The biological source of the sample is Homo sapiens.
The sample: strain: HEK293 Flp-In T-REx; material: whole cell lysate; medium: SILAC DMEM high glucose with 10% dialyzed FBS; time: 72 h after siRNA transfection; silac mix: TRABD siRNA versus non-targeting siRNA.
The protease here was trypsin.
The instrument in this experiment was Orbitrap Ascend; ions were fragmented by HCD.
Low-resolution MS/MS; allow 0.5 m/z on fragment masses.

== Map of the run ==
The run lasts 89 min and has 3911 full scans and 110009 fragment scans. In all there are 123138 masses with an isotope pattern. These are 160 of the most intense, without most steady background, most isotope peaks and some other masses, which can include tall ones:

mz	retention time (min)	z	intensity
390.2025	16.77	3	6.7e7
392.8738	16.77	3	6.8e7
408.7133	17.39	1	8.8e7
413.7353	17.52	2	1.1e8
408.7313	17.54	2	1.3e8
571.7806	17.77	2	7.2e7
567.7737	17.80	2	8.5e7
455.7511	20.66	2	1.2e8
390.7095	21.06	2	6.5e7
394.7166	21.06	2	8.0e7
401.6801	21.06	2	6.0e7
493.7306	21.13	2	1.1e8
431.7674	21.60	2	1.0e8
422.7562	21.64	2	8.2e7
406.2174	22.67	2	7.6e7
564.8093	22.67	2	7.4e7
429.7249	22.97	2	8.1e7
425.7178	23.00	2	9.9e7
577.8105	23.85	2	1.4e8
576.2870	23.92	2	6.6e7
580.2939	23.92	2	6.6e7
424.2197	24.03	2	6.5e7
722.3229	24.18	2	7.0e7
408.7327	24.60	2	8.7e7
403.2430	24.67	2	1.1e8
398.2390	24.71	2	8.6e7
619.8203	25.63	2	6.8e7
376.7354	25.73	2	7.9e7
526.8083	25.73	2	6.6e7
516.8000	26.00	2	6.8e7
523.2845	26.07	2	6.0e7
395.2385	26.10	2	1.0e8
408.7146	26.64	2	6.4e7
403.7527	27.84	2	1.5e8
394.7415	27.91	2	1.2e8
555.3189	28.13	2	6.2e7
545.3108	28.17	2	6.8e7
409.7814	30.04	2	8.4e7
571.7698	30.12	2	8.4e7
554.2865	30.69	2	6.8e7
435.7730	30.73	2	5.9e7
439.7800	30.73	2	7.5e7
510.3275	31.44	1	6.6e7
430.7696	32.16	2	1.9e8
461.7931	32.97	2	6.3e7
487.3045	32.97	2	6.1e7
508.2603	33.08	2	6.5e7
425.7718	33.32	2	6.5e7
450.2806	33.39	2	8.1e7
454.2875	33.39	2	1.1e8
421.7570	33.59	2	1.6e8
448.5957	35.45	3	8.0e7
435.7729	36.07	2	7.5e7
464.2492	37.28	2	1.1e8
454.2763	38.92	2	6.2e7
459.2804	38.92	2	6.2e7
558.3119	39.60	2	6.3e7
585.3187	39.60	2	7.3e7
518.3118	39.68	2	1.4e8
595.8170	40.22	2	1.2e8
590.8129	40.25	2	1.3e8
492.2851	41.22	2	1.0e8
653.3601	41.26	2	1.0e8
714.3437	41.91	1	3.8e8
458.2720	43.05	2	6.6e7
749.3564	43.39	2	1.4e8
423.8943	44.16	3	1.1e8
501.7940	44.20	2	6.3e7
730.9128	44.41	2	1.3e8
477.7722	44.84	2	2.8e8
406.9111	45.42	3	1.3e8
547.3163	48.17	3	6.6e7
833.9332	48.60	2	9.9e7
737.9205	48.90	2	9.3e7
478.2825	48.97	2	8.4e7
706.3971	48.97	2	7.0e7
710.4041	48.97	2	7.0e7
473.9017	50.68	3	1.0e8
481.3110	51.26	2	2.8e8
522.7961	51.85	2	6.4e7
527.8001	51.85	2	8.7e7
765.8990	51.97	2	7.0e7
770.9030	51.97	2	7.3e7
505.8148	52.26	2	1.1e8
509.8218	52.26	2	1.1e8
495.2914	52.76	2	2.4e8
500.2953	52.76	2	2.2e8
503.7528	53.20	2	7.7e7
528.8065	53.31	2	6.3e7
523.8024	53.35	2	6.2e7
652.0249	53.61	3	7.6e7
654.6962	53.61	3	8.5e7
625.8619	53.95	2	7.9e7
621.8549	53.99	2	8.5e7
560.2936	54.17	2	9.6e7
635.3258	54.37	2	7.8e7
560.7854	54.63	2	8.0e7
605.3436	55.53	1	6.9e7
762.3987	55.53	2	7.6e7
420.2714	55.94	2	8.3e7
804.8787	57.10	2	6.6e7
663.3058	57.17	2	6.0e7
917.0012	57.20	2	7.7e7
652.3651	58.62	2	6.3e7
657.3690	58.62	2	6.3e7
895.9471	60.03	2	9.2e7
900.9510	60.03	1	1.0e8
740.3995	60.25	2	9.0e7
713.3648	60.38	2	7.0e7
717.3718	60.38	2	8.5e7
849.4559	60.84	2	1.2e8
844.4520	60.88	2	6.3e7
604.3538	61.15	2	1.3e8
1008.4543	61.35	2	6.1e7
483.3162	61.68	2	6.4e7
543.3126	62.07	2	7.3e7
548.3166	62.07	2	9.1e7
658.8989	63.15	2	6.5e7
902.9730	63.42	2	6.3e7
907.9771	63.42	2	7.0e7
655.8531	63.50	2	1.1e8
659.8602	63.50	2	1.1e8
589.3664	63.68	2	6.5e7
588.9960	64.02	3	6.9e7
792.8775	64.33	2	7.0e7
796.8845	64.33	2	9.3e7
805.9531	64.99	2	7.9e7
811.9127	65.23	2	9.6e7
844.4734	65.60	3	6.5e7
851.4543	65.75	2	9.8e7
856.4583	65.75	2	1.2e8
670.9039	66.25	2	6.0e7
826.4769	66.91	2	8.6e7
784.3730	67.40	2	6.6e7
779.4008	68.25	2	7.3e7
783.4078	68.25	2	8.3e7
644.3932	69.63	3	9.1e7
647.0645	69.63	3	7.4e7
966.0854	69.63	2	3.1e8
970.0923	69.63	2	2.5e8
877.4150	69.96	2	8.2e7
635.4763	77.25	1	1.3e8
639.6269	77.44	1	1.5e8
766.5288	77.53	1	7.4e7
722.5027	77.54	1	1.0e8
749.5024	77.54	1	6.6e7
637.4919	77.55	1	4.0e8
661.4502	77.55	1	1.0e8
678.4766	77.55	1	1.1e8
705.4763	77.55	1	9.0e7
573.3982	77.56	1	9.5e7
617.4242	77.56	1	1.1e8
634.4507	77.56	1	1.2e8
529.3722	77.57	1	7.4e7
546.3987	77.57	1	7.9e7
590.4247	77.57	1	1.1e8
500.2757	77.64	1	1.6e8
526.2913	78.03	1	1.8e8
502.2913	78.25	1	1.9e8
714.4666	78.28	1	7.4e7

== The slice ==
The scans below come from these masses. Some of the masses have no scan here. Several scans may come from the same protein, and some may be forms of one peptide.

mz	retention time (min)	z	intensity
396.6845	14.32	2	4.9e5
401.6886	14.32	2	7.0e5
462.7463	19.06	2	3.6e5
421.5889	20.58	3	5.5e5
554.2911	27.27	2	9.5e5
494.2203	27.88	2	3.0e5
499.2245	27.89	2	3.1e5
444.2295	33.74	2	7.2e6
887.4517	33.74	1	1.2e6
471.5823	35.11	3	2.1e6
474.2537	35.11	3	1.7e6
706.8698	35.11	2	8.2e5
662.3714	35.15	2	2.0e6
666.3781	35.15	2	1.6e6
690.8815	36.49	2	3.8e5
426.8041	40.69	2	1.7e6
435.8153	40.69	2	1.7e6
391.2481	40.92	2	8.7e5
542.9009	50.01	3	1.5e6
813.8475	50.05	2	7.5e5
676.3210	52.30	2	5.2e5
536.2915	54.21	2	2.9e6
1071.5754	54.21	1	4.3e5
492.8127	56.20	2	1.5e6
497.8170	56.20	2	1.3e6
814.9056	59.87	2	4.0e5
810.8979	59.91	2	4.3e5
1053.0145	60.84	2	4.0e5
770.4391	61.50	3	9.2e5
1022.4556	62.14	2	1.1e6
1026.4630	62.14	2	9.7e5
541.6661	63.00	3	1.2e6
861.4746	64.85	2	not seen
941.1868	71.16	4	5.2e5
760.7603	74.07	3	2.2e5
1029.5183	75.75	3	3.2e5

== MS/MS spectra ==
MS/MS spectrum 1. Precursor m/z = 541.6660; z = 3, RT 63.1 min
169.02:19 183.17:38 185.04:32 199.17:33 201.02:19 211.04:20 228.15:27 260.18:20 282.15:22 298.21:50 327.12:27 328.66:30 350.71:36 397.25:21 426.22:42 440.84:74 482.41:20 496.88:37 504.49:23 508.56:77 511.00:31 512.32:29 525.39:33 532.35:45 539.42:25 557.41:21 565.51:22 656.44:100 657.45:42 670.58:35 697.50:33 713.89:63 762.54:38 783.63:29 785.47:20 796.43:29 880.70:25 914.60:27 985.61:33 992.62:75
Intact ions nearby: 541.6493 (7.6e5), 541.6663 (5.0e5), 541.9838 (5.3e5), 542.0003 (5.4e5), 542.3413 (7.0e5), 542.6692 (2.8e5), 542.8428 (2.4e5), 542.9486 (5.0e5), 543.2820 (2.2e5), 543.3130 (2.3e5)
Peak identities: y4 (512.32); y6 (697.50); y7 (796.43); y9 (992.62); y9²⁺ (496.88); y10²⁺ (565.51); y13²⁺ (713.89); y14²⁺ (762.54); y3-H2O (397.25); a2 (169.02); a3 (282.15)
Possible identities: {"VPLALHPVVGQPFLK(+8.01)": "99%"}

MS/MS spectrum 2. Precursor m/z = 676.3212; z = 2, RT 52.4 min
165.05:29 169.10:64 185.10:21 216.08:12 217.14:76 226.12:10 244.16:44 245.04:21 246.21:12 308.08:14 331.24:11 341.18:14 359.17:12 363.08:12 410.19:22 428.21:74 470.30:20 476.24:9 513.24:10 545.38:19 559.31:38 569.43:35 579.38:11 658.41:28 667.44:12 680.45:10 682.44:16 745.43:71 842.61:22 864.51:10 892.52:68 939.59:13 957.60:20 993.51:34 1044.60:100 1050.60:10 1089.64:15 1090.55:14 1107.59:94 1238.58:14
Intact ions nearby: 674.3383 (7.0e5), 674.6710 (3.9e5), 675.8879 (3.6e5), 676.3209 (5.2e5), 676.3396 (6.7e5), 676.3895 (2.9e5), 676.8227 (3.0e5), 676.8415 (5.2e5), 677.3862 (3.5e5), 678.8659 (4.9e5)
Peak identities: y1 (185.10); y4 (470.30); y5 (569.43); y6 (682.44); y7 (842.61); y8 (957.60); y9 (1044.60); b2 (308.08); y8-H2O (939.59); precursor-H2O²⁺ (667.44)
Possible identities: {"FC(+57.02)SDC(+57.02)IVTALR(+10.01)": "99%"}

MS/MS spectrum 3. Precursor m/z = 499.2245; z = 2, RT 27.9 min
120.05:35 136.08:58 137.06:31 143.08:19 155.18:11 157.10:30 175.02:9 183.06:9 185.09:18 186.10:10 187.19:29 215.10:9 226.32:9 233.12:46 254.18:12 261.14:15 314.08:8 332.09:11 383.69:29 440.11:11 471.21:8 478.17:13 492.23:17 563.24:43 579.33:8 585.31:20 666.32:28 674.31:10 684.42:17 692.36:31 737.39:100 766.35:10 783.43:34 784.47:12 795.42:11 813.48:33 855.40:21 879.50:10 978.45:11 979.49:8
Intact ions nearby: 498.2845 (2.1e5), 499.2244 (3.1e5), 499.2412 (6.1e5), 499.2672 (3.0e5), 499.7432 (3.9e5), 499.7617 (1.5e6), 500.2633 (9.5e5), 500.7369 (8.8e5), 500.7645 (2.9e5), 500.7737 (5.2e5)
Peak identities: y1 (185.09); y3 (492.23); y4 (563.24); y5 (692.36); y6 (855.40); b2 (143.08); b7 (813.48); y5-H2O (674.31); F immonium (120.05); Y immonium (136.08)
Possible identities: {"AAYEAFC(+57.02)R(+10.01)": "99%"}

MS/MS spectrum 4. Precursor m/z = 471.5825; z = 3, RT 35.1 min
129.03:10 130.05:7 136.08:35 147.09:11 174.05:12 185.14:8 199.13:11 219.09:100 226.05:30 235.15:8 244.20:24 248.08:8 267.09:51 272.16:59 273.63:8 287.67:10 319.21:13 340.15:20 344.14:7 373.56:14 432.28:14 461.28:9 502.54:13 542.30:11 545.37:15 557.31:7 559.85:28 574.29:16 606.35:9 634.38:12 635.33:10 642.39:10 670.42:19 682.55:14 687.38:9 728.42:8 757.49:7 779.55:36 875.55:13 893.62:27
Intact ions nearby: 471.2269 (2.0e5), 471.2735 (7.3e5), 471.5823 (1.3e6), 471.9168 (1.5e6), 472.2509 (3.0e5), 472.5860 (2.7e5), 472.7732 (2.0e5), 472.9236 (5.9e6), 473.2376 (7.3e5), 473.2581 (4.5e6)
Peak identities: y1 (147.09); y2 (248.08); y3 (319.21); y4 (432.28); y5 (545.37); y5²⁺ (273.63); y6 (682.55); y7 (779.55); y8 (893.62); y10²⁺ (559.85); b5 (634.38); b10-H2O²⁺ (574.29); a2 (267.09); a5 (606.35); Y immonium (136.08)
Possible identities: {"YMPQNPHIIATK": "99%"}

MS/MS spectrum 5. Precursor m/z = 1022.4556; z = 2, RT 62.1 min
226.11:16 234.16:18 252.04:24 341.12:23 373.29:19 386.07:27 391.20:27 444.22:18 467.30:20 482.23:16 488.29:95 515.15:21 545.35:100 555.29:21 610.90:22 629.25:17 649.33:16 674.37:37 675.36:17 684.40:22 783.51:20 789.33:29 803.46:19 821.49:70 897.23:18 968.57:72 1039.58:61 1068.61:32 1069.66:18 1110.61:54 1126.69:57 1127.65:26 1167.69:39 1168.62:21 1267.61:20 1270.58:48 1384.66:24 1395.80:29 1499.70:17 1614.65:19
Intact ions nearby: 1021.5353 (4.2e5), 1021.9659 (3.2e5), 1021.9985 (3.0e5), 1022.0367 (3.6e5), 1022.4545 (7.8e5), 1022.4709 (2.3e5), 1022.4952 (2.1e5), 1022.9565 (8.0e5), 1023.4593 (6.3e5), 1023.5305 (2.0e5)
Peak identities: y3 (391.20); y4 (488.29); y5 (545.35); y6 (674.37); y7 (821.49); y8 (968.57); y9 (1039.58); y10 (1110.61); y11 (1270.58); y12 (1384.66); y14 (1614.65); y3-H2O (373.29); y7-H2O (803.46); y13 or b14 (1499.70); y6+i (675.36)
Possible identities: {"LATGSDDNC(+57.02)AAFFEGPPFK": "99%"}

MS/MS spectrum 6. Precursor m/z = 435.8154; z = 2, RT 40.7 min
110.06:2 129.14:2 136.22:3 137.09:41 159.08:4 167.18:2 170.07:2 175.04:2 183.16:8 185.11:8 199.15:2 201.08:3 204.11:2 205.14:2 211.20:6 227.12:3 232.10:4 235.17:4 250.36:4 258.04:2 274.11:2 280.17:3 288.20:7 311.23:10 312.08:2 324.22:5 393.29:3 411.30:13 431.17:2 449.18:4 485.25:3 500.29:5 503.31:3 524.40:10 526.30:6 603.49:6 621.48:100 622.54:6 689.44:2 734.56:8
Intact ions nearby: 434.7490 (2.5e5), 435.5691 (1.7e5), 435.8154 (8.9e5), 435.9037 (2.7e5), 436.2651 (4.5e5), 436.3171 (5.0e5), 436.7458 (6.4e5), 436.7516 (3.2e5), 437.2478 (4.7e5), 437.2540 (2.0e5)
Peak identities: y1 (185.11); y3 (411.30); y4 (524.40); y5 (621.48); y5²⁺ (311.23); y6 (734.56); b2 (250.36); y1-H2O (167.18); y2-H2O (280.17); y3-H2O (393.29); y5-H2O (603.49); y5+i (622.54)
Possible identities: {"K(+8.01)IPIIIR(+10.01)": "99%"}

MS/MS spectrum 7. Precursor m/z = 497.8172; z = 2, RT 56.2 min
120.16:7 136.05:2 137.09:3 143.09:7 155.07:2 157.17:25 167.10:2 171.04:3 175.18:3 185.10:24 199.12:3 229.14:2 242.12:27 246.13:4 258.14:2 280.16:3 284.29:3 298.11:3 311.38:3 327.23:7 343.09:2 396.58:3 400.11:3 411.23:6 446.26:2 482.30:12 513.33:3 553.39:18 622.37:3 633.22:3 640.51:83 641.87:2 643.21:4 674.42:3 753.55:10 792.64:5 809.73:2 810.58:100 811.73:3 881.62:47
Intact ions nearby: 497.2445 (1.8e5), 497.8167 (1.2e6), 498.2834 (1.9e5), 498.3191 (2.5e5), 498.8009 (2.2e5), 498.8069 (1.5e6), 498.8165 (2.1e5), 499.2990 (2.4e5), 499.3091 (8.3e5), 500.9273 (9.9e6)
Peak identities: y2 (298.11); y3 (411.23); y4 (482.30); y5 (553.39); y6 (640.51); y7 (753.55); y8 (810.58); y9 (881.62); b3 (242.12); b6 (513.33); y2-H2O (280.16); y6-H2O (622.37); a2 (157.17); a4 (327.23); y1 or b2 (185.10); y8+i (811.73)
Possible identities: {"LAGLSAALLR(+10.01)": "99%"}

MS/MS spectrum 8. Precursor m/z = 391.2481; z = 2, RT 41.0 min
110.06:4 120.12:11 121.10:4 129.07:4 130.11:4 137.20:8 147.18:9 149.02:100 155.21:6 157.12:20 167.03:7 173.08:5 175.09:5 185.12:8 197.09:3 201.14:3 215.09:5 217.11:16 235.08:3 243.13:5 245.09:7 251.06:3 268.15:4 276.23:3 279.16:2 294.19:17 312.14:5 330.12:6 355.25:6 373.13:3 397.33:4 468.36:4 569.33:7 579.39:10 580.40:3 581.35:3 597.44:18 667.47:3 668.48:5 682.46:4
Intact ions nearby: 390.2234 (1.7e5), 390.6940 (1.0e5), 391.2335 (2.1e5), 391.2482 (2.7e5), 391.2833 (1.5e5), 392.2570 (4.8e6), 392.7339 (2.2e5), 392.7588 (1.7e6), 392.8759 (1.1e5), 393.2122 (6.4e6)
Peak identities: y1 (155.21); y2 (268.15); y3 (355.25); y4 (468.36); y5 (597.44); b2 (185.12); y1-H2O (137.20); y5-H2O (579.39); b2-H2O (167.03); a2 (157.12)
Possible identities: {"AIELSLK(+8.01)": "99%"}

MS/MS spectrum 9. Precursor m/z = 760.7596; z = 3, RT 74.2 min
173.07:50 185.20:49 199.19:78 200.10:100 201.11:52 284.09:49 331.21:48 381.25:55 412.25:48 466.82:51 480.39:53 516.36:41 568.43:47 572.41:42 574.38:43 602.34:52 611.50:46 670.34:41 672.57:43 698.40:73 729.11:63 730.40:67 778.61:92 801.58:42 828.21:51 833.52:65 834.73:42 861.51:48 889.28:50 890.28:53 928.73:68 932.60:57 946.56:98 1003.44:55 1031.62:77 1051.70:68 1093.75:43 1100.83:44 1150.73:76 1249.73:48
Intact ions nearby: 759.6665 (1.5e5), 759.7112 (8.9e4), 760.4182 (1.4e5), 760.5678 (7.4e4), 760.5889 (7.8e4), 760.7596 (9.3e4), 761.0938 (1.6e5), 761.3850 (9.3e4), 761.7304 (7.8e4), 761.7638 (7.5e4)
Peak identities: y3 (381.25); y4 (480.39); y7 (778.61); y9 (1051.70); y10 (1150.73); y11 (1249.73); b3 (331.21); b8 (698.40); b9 (861.51); b10 (932.60); b11 (1031.62); b11²⁺ (516.36); b4-H2O (412.25)
Possible identities: {"C(+57.02)VAVGPGGYAVVVC(+57.02)IGQIVLLK(+8.01)": "90%"}

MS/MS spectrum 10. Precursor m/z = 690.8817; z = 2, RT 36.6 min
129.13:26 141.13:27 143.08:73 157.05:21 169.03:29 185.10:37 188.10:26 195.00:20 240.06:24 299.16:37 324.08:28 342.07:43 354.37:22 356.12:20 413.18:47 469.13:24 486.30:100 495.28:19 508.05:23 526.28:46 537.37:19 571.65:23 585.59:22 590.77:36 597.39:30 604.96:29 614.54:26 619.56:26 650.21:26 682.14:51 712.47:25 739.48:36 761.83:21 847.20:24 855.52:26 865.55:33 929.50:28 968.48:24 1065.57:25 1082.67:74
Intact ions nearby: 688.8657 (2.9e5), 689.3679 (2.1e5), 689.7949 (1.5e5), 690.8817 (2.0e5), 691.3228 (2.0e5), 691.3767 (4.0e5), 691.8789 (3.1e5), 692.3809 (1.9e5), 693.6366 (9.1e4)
Peak identities: y5 (486.30); y8 (855.52); y9 (968.48); y10 (1082.67); b2 (299.16); b3 (413.18); b4 (526.28); y1-H2O (129.13); y10-NH3 (1065.57); a1 (143.08); precursor-H2O²⁺ (682.14)
Possible identities: {"(+57.02)-LQNLQLQPGNAK": "40%", "something unlisted": "60%"}

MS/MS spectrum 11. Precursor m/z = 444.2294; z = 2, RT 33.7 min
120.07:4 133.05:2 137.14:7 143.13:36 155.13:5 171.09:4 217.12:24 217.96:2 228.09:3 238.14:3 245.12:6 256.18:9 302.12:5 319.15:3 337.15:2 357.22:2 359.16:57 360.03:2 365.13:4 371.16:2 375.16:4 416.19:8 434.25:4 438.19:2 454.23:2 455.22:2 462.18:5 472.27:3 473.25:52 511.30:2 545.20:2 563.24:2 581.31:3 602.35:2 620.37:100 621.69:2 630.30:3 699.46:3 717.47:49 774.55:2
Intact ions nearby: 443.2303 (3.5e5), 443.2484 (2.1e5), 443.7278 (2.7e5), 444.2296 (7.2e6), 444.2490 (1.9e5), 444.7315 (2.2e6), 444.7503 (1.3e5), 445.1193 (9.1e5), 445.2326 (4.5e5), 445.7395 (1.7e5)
Peak identities: y1 (155.13); y2 (256.18); y3 (416.19); y4 (473.25); y5 (620.37); y6 (717.47); y6²⁺ (359.16); b2 (171.09); b5 (472.27); y1-H2O (137.14); y2-H2O (238.14); y5-H2O (602.35); b5-H2O (454.23); a2 (143.13); F immonium (120.07)
Possible identities: {"GLPFGC(+57.02)TK(+8.01)": "99%"}

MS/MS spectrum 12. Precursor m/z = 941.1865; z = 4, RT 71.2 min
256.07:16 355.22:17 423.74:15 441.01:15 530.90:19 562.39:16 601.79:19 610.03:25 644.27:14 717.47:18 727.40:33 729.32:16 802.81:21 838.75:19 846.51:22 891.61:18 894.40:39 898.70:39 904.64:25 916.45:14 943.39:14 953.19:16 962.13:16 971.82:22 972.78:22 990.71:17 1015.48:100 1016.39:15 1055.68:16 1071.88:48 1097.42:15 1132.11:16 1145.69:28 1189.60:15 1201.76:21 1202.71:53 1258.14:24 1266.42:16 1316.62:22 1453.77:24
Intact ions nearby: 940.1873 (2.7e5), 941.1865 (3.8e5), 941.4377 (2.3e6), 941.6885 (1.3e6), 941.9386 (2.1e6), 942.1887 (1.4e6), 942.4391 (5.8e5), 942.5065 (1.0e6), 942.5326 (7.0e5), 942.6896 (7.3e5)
Peak identities: y4 (562.39); y5²⁺ (355.22); y6 (846.51); y6²⁺ (423.74); y11 (1201.76); y12 (1316.62); y13 (1453.77); y13²⁺ (727.40); y16³⁺ (610.03); y17²⁺ (971.82); y18²⁺ (1015.48); y19²⁺ (1071.88); y20²⁺ (1145.69); y21²⁺ (1202.71); y24³⁺ (916.45); y9-H2O (1055.68)
Possible identities: {"GLPWSC(+57.02)SVEDVQNFLSDC(+57.02)TIHDGAAGVHFIYTR(+10.01)": "90%"}

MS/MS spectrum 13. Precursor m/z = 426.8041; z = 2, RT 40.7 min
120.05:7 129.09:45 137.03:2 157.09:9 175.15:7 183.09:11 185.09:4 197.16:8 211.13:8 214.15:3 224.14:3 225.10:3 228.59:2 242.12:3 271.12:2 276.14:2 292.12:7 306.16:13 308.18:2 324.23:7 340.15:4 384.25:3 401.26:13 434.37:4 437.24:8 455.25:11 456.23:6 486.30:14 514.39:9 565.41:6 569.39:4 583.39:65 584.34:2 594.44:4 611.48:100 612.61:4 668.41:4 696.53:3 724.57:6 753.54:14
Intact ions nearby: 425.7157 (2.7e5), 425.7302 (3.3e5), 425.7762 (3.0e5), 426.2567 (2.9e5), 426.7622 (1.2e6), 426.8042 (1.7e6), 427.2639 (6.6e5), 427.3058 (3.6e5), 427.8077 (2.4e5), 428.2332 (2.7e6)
Peak identities: y1 (175.15); y3 (401.26); y4 (514.39); y5 (611.48); y5²⁺ (306.16); y6 (724.57); b2 (242.12); b5 (565.41); y1-H2O (157.09); y2-NH3 (271.12); y3-NH3 (384.25); y5-NH3 (594.44); b2-H2O (224.14); b2-NH3 (225.10); b4-H2O (434.37); a2 (214.15); y5+i (612.61)
Possible identities: {"KIPIIIR": "99%"}

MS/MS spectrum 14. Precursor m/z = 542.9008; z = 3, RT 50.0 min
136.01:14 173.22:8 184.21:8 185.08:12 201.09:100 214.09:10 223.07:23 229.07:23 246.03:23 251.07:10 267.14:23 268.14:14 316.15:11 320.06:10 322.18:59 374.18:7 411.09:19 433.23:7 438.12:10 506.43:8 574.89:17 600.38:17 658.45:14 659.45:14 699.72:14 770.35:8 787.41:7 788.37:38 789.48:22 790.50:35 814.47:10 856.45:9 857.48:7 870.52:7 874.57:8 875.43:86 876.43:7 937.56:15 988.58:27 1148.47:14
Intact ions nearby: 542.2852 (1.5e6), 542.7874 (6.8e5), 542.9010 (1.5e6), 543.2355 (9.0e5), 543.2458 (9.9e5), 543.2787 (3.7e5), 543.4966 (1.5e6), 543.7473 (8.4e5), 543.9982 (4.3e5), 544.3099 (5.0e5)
Peak identities: y1 (185.08); y2 (322.18); y4 (600.38); y6 (788.37); y7 (875.43); y8 (988.58); y9 (1148.47); y9²⁺ (574.89); y11²⁺ (699.72); b2 (229.07); b3 (316.15); y6-H2O (770.35); b7-H2O²⁺ (411.09); a2 (201.09); y7²⁺ or y10³⁺ (438.12); Y immonium (136.01); y6+i (789.48); y7+i (876.43)
Possible identities: {"DLSYC(+57.02)LSGMYDHR(+10.01)": "99%"}

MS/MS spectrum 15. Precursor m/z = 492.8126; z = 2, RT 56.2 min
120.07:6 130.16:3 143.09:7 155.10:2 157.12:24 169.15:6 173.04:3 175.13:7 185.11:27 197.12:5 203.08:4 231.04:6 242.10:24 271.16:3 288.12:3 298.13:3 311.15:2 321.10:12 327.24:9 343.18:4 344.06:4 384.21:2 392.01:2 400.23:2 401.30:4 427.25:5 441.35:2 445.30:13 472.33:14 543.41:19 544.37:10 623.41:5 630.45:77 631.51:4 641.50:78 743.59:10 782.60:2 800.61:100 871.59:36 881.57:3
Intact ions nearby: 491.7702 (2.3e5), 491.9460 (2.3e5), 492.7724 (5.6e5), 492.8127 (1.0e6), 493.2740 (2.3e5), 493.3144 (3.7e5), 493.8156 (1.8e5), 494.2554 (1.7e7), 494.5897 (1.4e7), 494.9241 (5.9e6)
Against scan 7, the neutral mass is about 10.01 Da lighter. Shared peaks include that scan's b3. Moved by the same mass: scan 7's y2 to 288.12, y3 to 401.30, y4 to 472.33, y5 to 543.41, y6 to 630.45.
Peak identities: y1 (175.13); y2 (288.12); y3 (401.30); y4 (472.33); y5 (543.41); y6 (630.45); y7 (743.59); y8 (800.61); y9 (871.59); b2 (185.11); b3 (242.10); y2-NH3 (271.16); y3-NH3 (384.21); a4 (327.24); y1-H2O or a2 (157.12); y6+i (631.51)
Possible identities: {"LAGLSAALLR": "99%"}

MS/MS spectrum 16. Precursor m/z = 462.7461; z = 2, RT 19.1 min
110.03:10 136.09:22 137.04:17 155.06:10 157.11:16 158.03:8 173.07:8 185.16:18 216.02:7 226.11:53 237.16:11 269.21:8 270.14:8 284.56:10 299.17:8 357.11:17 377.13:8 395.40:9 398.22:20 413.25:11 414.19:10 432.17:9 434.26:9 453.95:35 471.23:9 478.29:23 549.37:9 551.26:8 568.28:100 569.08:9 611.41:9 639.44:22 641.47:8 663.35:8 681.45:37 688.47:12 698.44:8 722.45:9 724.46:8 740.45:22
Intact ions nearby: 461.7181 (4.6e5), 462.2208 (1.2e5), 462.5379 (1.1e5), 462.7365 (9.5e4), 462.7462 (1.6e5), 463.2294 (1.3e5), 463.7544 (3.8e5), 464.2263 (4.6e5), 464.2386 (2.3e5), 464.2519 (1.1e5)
Peak identities: y1 (155.06); y2 (270.14); y3 (357.11); y4 (471.23); y5 (568.28); y5²⁺ (284.56); y6 (681.45); y8²⁺ (434.26); y6-H2O (663.35); b3-H2O (226.11); a3 (216.02); precursor-H2O²⁺ (453.95); y5+i (569.08)
Possible identities: {"GSVLPNSDK(+8.01)": "99%"}

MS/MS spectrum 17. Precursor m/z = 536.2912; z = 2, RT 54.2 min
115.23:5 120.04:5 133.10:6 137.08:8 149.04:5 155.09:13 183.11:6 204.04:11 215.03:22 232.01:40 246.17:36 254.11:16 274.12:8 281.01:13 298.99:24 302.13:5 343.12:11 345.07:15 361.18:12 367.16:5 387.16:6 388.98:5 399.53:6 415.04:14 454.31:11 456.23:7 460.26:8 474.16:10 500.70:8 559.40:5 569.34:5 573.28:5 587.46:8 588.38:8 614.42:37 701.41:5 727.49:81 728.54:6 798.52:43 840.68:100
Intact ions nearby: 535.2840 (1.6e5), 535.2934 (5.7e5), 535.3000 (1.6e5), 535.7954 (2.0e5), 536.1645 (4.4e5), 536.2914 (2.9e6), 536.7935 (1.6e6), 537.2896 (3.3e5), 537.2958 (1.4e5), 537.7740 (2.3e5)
Peak identities: y1 (155.09); y2 (254.11); y3 (367.16); y4 (454.31); y5 (614.42); y6 (727.49); y7 (840.68); y8²⁺ (500.70); b2 (232.01); b3 (345.07); y1-H2O (137.08); b2-NH3 (215.03); a2 (204.04); y6+i (728.54)
Possible identities: {"AC(+57.02)LLC(+57.02)SLVK(+8.01)": "99%"}

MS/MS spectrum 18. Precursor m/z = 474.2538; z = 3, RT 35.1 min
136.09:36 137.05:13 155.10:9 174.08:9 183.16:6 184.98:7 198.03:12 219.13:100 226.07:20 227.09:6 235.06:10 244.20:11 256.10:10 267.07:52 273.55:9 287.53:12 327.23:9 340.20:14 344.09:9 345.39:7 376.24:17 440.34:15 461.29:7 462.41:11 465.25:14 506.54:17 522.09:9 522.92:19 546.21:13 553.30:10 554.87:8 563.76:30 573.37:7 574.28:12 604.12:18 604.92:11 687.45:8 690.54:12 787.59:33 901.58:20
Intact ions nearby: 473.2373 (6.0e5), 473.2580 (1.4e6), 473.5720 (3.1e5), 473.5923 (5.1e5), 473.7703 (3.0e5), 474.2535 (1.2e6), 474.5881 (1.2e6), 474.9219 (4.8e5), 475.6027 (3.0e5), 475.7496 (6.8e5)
Relative to scan 4, the neutral mass is about 8.01 Da heavier. Moved by the same mass: that scan's y1 to 155.10, y2 to 256.10, y3 to 327.23, y4 to 440.34, y5 to 553.30.
Peak identities: y1 (155.10); y2 (256.10); y3 (327.23); y4 (440.34); y5 (553.30); y6 (690.54); y7 (787.59); y8 (901.58); y9³⁺ (344.09); y10²⁺ (563.76); y9-H2O²⁺ (506.54); y10-H2O²⁺ (554.87); b10-H2O²⁺ (574.28); a2 (267.07); Y immonium (136.09)
Possible identities: {"YMPQNPHIIATK(+8.01)": "99%"}

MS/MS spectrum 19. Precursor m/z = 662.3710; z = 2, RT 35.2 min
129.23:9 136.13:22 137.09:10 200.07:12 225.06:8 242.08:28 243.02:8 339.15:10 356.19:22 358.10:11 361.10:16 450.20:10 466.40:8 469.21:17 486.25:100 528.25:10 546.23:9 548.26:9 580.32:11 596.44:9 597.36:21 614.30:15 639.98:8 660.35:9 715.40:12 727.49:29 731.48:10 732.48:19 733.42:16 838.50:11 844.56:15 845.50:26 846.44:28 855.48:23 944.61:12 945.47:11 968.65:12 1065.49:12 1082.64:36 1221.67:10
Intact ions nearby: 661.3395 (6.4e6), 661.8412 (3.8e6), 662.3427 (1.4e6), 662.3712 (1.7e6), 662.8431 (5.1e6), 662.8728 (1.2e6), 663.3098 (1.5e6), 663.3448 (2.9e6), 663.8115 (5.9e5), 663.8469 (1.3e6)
Peak identities: y5 (486.25); y6 (614.30); y7 (727.49); y8 (855.48); y9 (968.65); y10 (1082.64); b2 (242.08); b3 (356.19); b5 (597.36); b7 (838.50); y2-H2O (200.07); y10-NH3 (1065.49); b2-NH3 (225.06); b3-NH3 (339.15); b5-NH3 (580.32); b4 or y5-NH3 (469.21)
Possible identities: {"LQNLQLQPGNAK": "99%"}

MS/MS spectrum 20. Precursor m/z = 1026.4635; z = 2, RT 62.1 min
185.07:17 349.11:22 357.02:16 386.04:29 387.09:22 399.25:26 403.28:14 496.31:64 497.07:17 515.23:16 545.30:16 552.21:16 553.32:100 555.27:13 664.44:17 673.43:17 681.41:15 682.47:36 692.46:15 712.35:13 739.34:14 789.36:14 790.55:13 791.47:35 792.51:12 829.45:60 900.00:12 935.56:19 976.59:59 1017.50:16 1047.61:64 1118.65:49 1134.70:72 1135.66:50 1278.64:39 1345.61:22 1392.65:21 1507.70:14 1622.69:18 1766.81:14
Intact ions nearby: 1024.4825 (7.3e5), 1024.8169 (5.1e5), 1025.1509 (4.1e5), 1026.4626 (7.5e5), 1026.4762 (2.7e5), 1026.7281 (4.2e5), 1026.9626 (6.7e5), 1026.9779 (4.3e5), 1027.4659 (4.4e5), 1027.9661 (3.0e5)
Relative to scan 5, the neutral mass is about 8.02 Da heavier. Shifted by that mass: that scan's y3 to 399.25, y4 to 496.31, y5 to 553.32, y6 to 682.47, y7 to 829.45.
Peak identities: y3 (399.25); y4 (496.31); y5 (553.32); y6 (682.47); y7 (829.45); y8 (976.59); y9 (1047.61); y10 (1118.65); y11 (1278.64); y12 (1392.65); y13 (1507.70); y14 (1622.69); y16 (1766.81); b2 (185.07); b6 (545.30); y6-H2O (664.44); precursor-H2O²⁺ (1017.50)
Possible identities: {"LATGSDDNC(+57.02)AAFFEGPPFK(+8.01)": "99%"}

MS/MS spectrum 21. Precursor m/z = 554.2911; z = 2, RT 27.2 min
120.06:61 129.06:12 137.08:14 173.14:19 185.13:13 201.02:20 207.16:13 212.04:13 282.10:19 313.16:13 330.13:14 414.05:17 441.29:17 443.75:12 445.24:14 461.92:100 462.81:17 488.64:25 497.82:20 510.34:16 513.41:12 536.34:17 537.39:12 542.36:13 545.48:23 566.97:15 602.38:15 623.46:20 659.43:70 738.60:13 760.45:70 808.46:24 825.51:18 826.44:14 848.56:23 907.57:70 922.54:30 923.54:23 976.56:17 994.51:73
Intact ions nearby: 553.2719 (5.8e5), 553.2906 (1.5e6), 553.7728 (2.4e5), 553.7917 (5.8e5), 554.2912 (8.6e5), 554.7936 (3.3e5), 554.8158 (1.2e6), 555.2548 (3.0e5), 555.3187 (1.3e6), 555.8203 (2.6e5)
Peak identities: y2 (212.04); y3 (313.16); y4 (414.05); y6 (602.38); y7 (659.43); y8 (760.45); y9 (907.57); y10 (994.51); y10²⁺ (497.82); b2 (201.02); y1-H2O (137.08); y10-H2O (976.56); a2 (173.14); b3-H2O or y7²⁺ (330.13); precursor-H2O²⁺ (545.48); F immonium (120.06)
Possible identities: {"ISFTGSTTTGK(+8.01)": "99%"}

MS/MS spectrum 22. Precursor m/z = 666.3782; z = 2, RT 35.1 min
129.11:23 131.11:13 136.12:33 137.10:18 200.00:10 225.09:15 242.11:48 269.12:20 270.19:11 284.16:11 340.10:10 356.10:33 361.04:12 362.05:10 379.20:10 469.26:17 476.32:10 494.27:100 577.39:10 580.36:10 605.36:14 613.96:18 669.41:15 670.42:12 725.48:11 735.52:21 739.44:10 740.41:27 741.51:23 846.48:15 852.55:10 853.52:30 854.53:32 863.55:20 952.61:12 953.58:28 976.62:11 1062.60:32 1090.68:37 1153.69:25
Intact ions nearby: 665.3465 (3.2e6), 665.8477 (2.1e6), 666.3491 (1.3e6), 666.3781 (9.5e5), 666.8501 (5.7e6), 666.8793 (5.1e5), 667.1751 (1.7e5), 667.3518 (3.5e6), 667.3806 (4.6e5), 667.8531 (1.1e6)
Relative to scan 19, this peptide measures about 8.01 Da heavier. Shared peaks include that scan's b2 and b3. Moved by the same mass: scan 19's y5 to 494.27, y7 to 735.52, y8 to 863.55, y9 to 976.62, y10 to 1090.68.
Peak identities: y3 (340.10); y5 (494.27); y7 (735.52); y8 (863.55); y9 (976.62); y10 (1090.68); b2 (242.11); b3 (356.10); b4 (469.26); y4-H2O (379.20); y5-H2O (476.32); y6-NH3 (605.36); y8-NH3 (846.48); b2-NH3 (225.09); b5-NH3 (580.36)
Possible identities: {"LQNLQLQPGNAK(+8.01)": "99%"}

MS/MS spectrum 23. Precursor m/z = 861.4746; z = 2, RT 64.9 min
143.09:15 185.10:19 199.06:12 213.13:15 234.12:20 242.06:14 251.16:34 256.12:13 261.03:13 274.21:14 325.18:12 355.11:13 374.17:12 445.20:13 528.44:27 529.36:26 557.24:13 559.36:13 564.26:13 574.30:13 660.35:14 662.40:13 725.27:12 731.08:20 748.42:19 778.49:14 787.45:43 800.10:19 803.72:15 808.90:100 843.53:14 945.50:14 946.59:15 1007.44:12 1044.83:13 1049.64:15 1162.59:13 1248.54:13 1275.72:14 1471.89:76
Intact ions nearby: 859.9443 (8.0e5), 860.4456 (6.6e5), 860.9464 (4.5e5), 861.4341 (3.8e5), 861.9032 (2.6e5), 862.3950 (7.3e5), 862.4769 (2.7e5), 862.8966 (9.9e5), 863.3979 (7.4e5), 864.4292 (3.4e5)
Peak identities: y1 (185.10); y4 (564.26); y6 (778.49); y9 (1049.64); y10 (1162.59); y11 (1275.72); y13 (1471.89); b2 (251.16); y5-NH3 (662.40); b2-NH3 (234.12)
Possible identities: {"LHPVILASIVDSYER(+10.01)": "99%"}

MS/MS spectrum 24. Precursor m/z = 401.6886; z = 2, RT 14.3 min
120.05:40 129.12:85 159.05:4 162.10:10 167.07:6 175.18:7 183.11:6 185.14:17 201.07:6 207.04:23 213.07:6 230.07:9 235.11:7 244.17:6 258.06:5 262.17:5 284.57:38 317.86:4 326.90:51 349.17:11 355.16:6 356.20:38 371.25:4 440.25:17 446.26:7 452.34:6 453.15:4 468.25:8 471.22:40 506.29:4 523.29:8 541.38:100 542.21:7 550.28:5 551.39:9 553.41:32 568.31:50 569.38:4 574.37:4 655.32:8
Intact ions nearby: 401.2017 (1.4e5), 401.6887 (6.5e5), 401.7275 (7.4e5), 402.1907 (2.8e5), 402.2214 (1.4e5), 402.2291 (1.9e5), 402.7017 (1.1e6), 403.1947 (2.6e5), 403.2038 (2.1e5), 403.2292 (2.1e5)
Peak identities: y1 (185.14); y3 (356.20); y4 (471.22); y5 (568.31); y5²⁺ (284.57); y6 (655.32); b2 (235.11); y1-H2O (167.07); y5-H2O (550.28); a2 (207.04); y5+i (569.38)
Possible identities: {"FSPDGNR(+10.01)": "99%"}

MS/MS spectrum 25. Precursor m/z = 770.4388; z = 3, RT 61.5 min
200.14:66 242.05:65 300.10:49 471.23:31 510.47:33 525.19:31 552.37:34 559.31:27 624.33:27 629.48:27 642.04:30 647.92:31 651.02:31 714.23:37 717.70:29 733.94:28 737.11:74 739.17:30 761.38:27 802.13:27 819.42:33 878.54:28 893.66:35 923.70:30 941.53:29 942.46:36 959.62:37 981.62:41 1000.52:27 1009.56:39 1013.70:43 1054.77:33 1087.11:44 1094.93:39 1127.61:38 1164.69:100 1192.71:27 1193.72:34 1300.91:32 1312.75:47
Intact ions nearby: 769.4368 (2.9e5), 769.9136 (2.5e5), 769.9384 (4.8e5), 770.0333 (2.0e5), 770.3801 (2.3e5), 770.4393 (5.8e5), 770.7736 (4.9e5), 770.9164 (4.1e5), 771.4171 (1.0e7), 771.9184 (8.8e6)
Peak identities: -
Possible identities: none found

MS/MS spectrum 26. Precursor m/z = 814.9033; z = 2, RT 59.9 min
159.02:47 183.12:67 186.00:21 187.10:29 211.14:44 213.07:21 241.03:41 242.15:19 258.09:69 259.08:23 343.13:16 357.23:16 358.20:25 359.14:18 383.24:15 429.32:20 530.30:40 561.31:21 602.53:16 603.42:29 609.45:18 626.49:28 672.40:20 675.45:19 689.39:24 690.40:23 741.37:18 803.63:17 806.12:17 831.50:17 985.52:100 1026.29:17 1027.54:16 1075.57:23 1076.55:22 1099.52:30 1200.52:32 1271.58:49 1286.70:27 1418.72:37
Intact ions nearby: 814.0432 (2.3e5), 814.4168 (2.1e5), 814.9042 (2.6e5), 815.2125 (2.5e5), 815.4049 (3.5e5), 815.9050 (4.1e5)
Peak identities: y3 (383.24); y8 (985.52); y9 (1099.52); y10 (1200.52); y11 (1271.58); y12 (1418.72); b2 (211.14); b3 (358.20); b4 (429.32); b5 (530.30); a2 (183.12); y5 or b6-H2O (626.49); y6 or b7 (741.37); precursor-H2O²⁺ (806.12)
Possible identities: {"PLFATNPFDQDVEK(+8.01)": "99%"}

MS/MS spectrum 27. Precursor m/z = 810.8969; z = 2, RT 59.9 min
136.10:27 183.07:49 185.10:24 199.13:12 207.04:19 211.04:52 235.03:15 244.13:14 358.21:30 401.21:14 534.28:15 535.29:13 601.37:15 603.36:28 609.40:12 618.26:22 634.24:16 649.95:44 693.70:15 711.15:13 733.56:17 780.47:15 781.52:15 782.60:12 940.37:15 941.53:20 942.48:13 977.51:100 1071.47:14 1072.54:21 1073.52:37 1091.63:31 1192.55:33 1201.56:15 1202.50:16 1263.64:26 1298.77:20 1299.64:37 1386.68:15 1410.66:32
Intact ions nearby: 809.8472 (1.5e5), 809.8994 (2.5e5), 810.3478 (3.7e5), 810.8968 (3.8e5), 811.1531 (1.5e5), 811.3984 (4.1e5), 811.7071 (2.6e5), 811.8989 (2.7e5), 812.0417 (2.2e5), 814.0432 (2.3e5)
Relative to scan 26, this peptide measures about 8.01 Da lighter. The peaks in common include scan 26's b2 and b3. Shifted by that mass: scan 26's y8 to 977.51, y9 to 1091.63, y10 to 1192.55, y11 to 1263.64, y12 to 1410.66.
Peak identities: y5 (618.26); y8 (977.51); y9 (1091.63); y10 (1192.55); y11 (1263.64); y12 (1410.66); b2 (211.04); b3 (358.21); y5-NH3 (601.37); y9-H2O (1073.52); a2 (183.07); a4 (401.21)
Possible identities: {"PLFATNPFDQDVEK": "99%"}

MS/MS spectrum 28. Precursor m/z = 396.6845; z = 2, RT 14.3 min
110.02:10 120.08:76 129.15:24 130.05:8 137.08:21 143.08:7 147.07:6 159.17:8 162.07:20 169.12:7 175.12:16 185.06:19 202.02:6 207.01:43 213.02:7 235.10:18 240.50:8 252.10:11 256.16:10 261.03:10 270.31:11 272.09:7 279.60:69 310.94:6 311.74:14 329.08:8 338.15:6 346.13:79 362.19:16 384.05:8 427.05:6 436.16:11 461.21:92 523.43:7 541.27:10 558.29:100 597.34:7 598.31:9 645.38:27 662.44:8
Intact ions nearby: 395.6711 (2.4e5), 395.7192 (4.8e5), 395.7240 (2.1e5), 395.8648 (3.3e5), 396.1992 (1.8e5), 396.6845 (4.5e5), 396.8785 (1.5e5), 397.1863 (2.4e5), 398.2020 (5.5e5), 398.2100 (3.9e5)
Compared with scan 24, the neutral mass is about 10.01 Da lighter. The peaks in common include scan 24's b2. Moved by the same mass, divided by the ion's charge: that scan's y1 to 175.12, y3 to 346.13, y4 to 461.21, y5 to 558.29, y5²⁺ to 279.60.
Peak identities: y1 (175.12); y3 (346.13); y4 (461.21); y5 (558.29); y5²⁺ (279.60); y6 (645.38); b2 (235.10); y2-NH3 (272.09); y3-NH3 (329.08); y5-NH3 (541.27); a2 (207.01)
Possible identities: {"FSPDGNR": "98%"}

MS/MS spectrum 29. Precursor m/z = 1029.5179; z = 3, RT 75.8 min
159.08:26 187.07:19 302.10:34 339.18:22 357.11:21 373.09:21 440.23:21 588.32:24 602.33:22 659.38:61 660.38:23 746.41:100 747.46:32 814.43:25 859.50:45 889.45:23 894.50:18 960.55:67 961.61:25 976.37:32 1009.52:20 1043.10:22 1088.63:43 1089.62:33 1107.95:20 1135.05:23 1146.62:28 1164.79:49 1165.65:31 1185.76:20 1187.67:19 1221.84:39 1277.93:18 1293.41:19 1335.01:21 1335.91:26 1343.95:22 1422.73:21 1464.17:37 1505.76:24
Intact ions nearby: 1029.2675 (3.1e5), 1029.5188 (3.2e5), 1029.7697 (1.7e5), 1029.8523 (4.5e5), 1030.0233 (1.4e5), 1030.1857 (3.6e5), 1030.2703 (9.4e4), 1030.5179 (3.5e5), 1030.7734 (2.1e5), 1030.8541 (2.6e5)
Peak identities: y4 (440.23); y8 (894.50); y9 (1009.52); y10 (1146.62); y12 (1422.73); y20²⁺ (1135.05); y21²⁺ (1185.76); y23²⁺ (1293.41); y24²⁺ (1343.95); b2 (187.07); b3 (302.10); a2 (159.08); a6 (588.32); y24-H2O²⁺ or y24-NH3²⁺ (1335.01)
Possible identities: {"SVDVTNTTFLLMAASIYLHDQNPDAALR(+10.01)": "90%"}

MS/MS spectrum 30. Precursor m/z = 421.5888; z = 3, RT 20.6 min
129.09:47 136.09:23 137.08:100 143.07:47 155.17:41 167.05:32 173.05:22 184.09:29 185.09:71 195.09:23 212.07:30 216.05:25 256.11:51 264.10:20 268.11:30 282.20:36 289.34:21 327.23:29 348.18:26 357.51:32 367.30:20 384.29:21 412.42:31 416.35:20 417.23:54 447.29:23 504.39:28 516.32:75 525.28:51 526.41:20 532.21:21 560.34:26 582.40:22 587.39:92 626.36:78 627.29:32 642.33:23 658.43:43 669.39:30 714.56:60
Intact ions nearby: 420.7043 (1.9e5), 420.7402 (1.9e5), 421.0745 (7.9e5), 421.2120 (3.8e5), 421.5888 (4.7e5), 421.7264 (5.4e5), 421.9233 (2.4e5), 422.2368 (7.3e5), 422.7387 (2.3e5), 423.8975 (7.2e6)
Peak identities: y1 (155.17); y2 (268.11); y3 (367.30); y4 (504.39); y6 (714.56); y1-H2O (137.08)
Possible identities: {"NNPSK(+8.01)PLHVIK(+8.01)": "98%"}

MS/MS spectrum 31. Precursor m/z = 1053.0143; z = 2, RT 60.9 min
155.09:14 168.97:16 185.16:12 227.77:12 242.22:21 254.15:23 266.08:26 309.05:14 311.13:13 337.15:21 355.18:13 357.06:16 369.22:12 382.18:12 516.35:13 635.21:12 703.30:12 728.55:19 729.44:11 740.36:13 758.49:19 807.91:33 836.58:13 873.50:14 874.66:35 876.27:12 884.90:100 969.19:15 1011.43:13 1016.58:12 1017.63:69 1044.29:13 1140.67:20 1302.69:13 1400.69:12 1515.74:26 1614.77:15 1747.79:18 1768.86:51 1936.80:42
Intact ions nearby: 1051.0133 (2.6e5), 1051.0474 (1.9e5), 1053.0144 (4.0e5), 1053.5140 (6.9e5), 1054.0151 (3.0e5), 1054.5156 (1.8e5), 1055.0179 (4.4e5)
Peak identities: y1 (155.09); y2 (254.15); y3 (369.22); y4 (516.35); y6 (758.49); y7 (873.50); y12 (1302.69); y16 (1614.77); y16²⁺ (807.91); y17²⁺ (836.58); y18 (1768.86); y18²⁺ (884.90); y20 (1936.80); y20²⁺ (969.19); y21²⁺ (1017.63); b2 (168.97); b3 (266.08); b4 (337.15); y6-H2O (740.36); precursor-H2O²⁺ (1044.29)
Possible identities: {"APPAPGPASGGSGEVDELFDVK(+8.01)": "99%"}

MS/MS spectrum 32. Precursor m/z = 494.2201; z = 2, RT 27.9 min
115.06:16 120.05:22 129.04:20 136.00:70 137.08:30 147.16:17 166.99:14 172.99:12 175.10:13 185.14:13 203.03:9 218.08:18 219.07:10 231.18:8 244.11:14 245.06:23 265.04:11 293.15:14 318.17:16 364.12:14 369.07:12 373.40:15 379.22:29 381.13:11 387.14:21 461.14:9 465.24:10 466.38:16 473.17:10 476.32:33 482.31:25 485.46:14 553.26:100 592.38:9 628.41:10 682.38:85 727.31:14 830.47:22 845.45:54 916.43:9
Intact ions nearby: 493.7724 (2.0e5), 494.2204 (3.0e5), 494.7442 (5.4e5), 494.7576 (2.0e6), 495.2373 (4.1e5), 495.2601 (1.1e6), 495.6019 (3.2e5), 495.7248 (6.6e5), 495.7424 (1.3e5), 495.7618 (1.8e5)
Compared with scan 3, the neutral mass is about 10.01 Da lighter. Shifted by that mass: scan 3's y1 to 175.10, y3 to 482.31, y4 to 553.26, y5 to 682.38, y6 to 845.45.
Peak identities: y1 (175.10); y3 (482.31); y4 (553.26); y5 (682.38); y6 (845.45); y7 (916.43); y2-NH3 (318.17); y3-NH3 (465.24); a2 (115.06); precursor-H2O²⁺ (485.46); F immonium (120.05); Y immonium (136.00)
Possible identities: {"AAYEAFC(+57.02)R": "99%"}

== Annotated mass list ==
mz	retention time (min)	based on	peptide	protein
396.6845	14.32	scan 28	FSPDGNR	WDR1
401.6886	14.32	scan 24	FSPDGNR(+10.01)	WDR1
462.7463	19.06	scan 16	GSVLPNSDK(+8.01)	SCP2
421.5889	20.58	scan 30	NNPSK(+8.01)PLHVIK(+8.01)	WDR1
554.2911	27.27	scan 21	ISFTGSTTTGK(+8.01)	ALDH5A1
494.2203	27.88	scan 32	AAYEAFC(+57.02)R	ALDH5A1
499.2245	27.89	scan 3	AAYEAFC(+57.02)R(+10.01)	ALDH5A1
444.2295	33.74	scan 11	GLPFGC(+57.02)TK(+8.01)	HNRNPF
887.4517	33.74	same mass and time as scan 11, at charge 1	GLPFGC(+57.02)TK(+8.01)	HNRNPF
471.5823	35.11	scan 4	YMPQNPHIIATK	RBBP7
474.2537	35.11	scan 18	YMPQNPHIIATK(+8.01)	RBBP7
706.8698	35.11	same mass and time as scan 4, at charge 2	YMPQNPHIIATK	RBBP7
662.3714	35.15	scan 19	LQNLQLQPGNAK	SCP2
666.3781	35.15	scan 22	LQNLQLQPGNAK(+8.01)	SCP2
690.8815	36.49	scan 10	(+57.02)-LQNLQLQPGNAK (only a guess)	SCP2, if the peptide is right
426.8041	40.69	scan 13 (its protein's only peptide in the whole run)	KIPIIIR	POLR2F (rests on one peptide)
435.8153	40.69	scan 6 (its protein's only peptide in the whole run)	K(+8.01)IPIIIR(+10.01)	POLR2F (rests on one peptide)
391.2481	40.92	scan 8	AIELSLK(+8.01)	STAM
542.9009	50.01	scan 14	DLSYC(+57.02)LSGMYDHR(+10.01)	HNRNPF
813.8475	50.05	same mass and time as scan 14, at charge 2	DLSYC(+57.02)LSGMYDHR(+10.01)	HNRNPF
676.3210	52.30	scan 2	FC(+57.02)SDC(+57.02)IVTALR(+10.01)	RING1
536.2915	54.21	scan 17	AC(+57.02)LLC(+57.02)SLVK(+8.01)	SUPT4H1
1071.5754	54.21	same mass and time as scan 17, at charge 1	AC(+57.02)LLC(+57.02)SLVK(+8.01)	SUPT4H1
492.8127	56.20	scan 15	LAGLSAALLR	ALDH5A1
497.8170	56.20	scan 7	LAGLSAALLR(+10.01)	ALDH5A1
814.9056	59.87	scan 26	PLFATNPFDQDVEK(+8.01)	STAM
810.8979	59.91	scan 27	PLFATNPFDQDVEK	STAM
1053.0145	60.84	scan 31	APPAPGPASGGSGEVDELFDVK(+8.01)	COPE
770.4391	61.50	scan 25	no label	-
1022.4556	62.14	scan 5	LATGSDDNC(+57.02)AAFFEGPPFK	WDR1
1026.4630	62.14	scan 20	LATGSDDNC(+57.02)AAFFEGPPFK(+8.01)	WDR1
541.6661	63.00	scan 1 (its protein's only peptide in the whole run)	VPLALHPVVGQPFLK(+8.01)	CDK12 (rests on one peptide)
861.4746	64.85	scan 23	LHPVILASIVDSYER(+10.01)	EIF3F
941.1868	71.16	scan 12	GLPWSC(+57.02)SVEDVQNFLSDC(+57.02)TIHDGAAGVHFIYTR(+10.01)	HNRNPF
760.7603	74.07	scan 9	C(+57.02)VAVGPGGYAVVVC(+57.02)IGQIVLLK(+8.01)	WDR1
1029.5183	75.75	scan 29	SVDVTNTTFLLMAASIYLHDQNPDAALR(+10.01)	COPE

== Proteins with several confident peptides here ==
- Scans 3, 7, 15, 21 and 32: 3 peptides of Succinate-semialdehyde dehydrogenase, mitochondrial (ALDH5A1, P51649). These scans cover residues 51-60, 104-111 and 280-290 of its 535 residues.
- Scans 5, 9, 20, 24, 28 and 30: 4 peptides of WD repeat-containing protein 1 (WDR1, O75083). These scans cover residues 162-180, 197-203, 307-317 and 412-433 of its 606 residues.
- Scans 8, 26 and 27: 2 peptides of Signal transducing adapter molecule 1 (STAM, Q92783). These scans cover residues 2-15 and 179-185 of its 540 residues.
- Scans 11, 12 and 14: 3 peptides of Heterogeneous nuclear ribonucleoprotein F (HNRNPF, P52597). These scans cover residues 17-49, 117-124 and 263-275 of its 415 residues.
- Scans 16, 19 and 22: 2 peptides of Sterol carrier protein 2 (SCP2, P22307). These scans cover residues 483-491 and 535-546 of its 547 residues. Scan 10 may belong here too.
- Scans 29 and 31: 2 peptides of Coatomer subunit epsilon (COPE, O14579). These scans cover residues 2-23 and 111-138 of its 308 residues.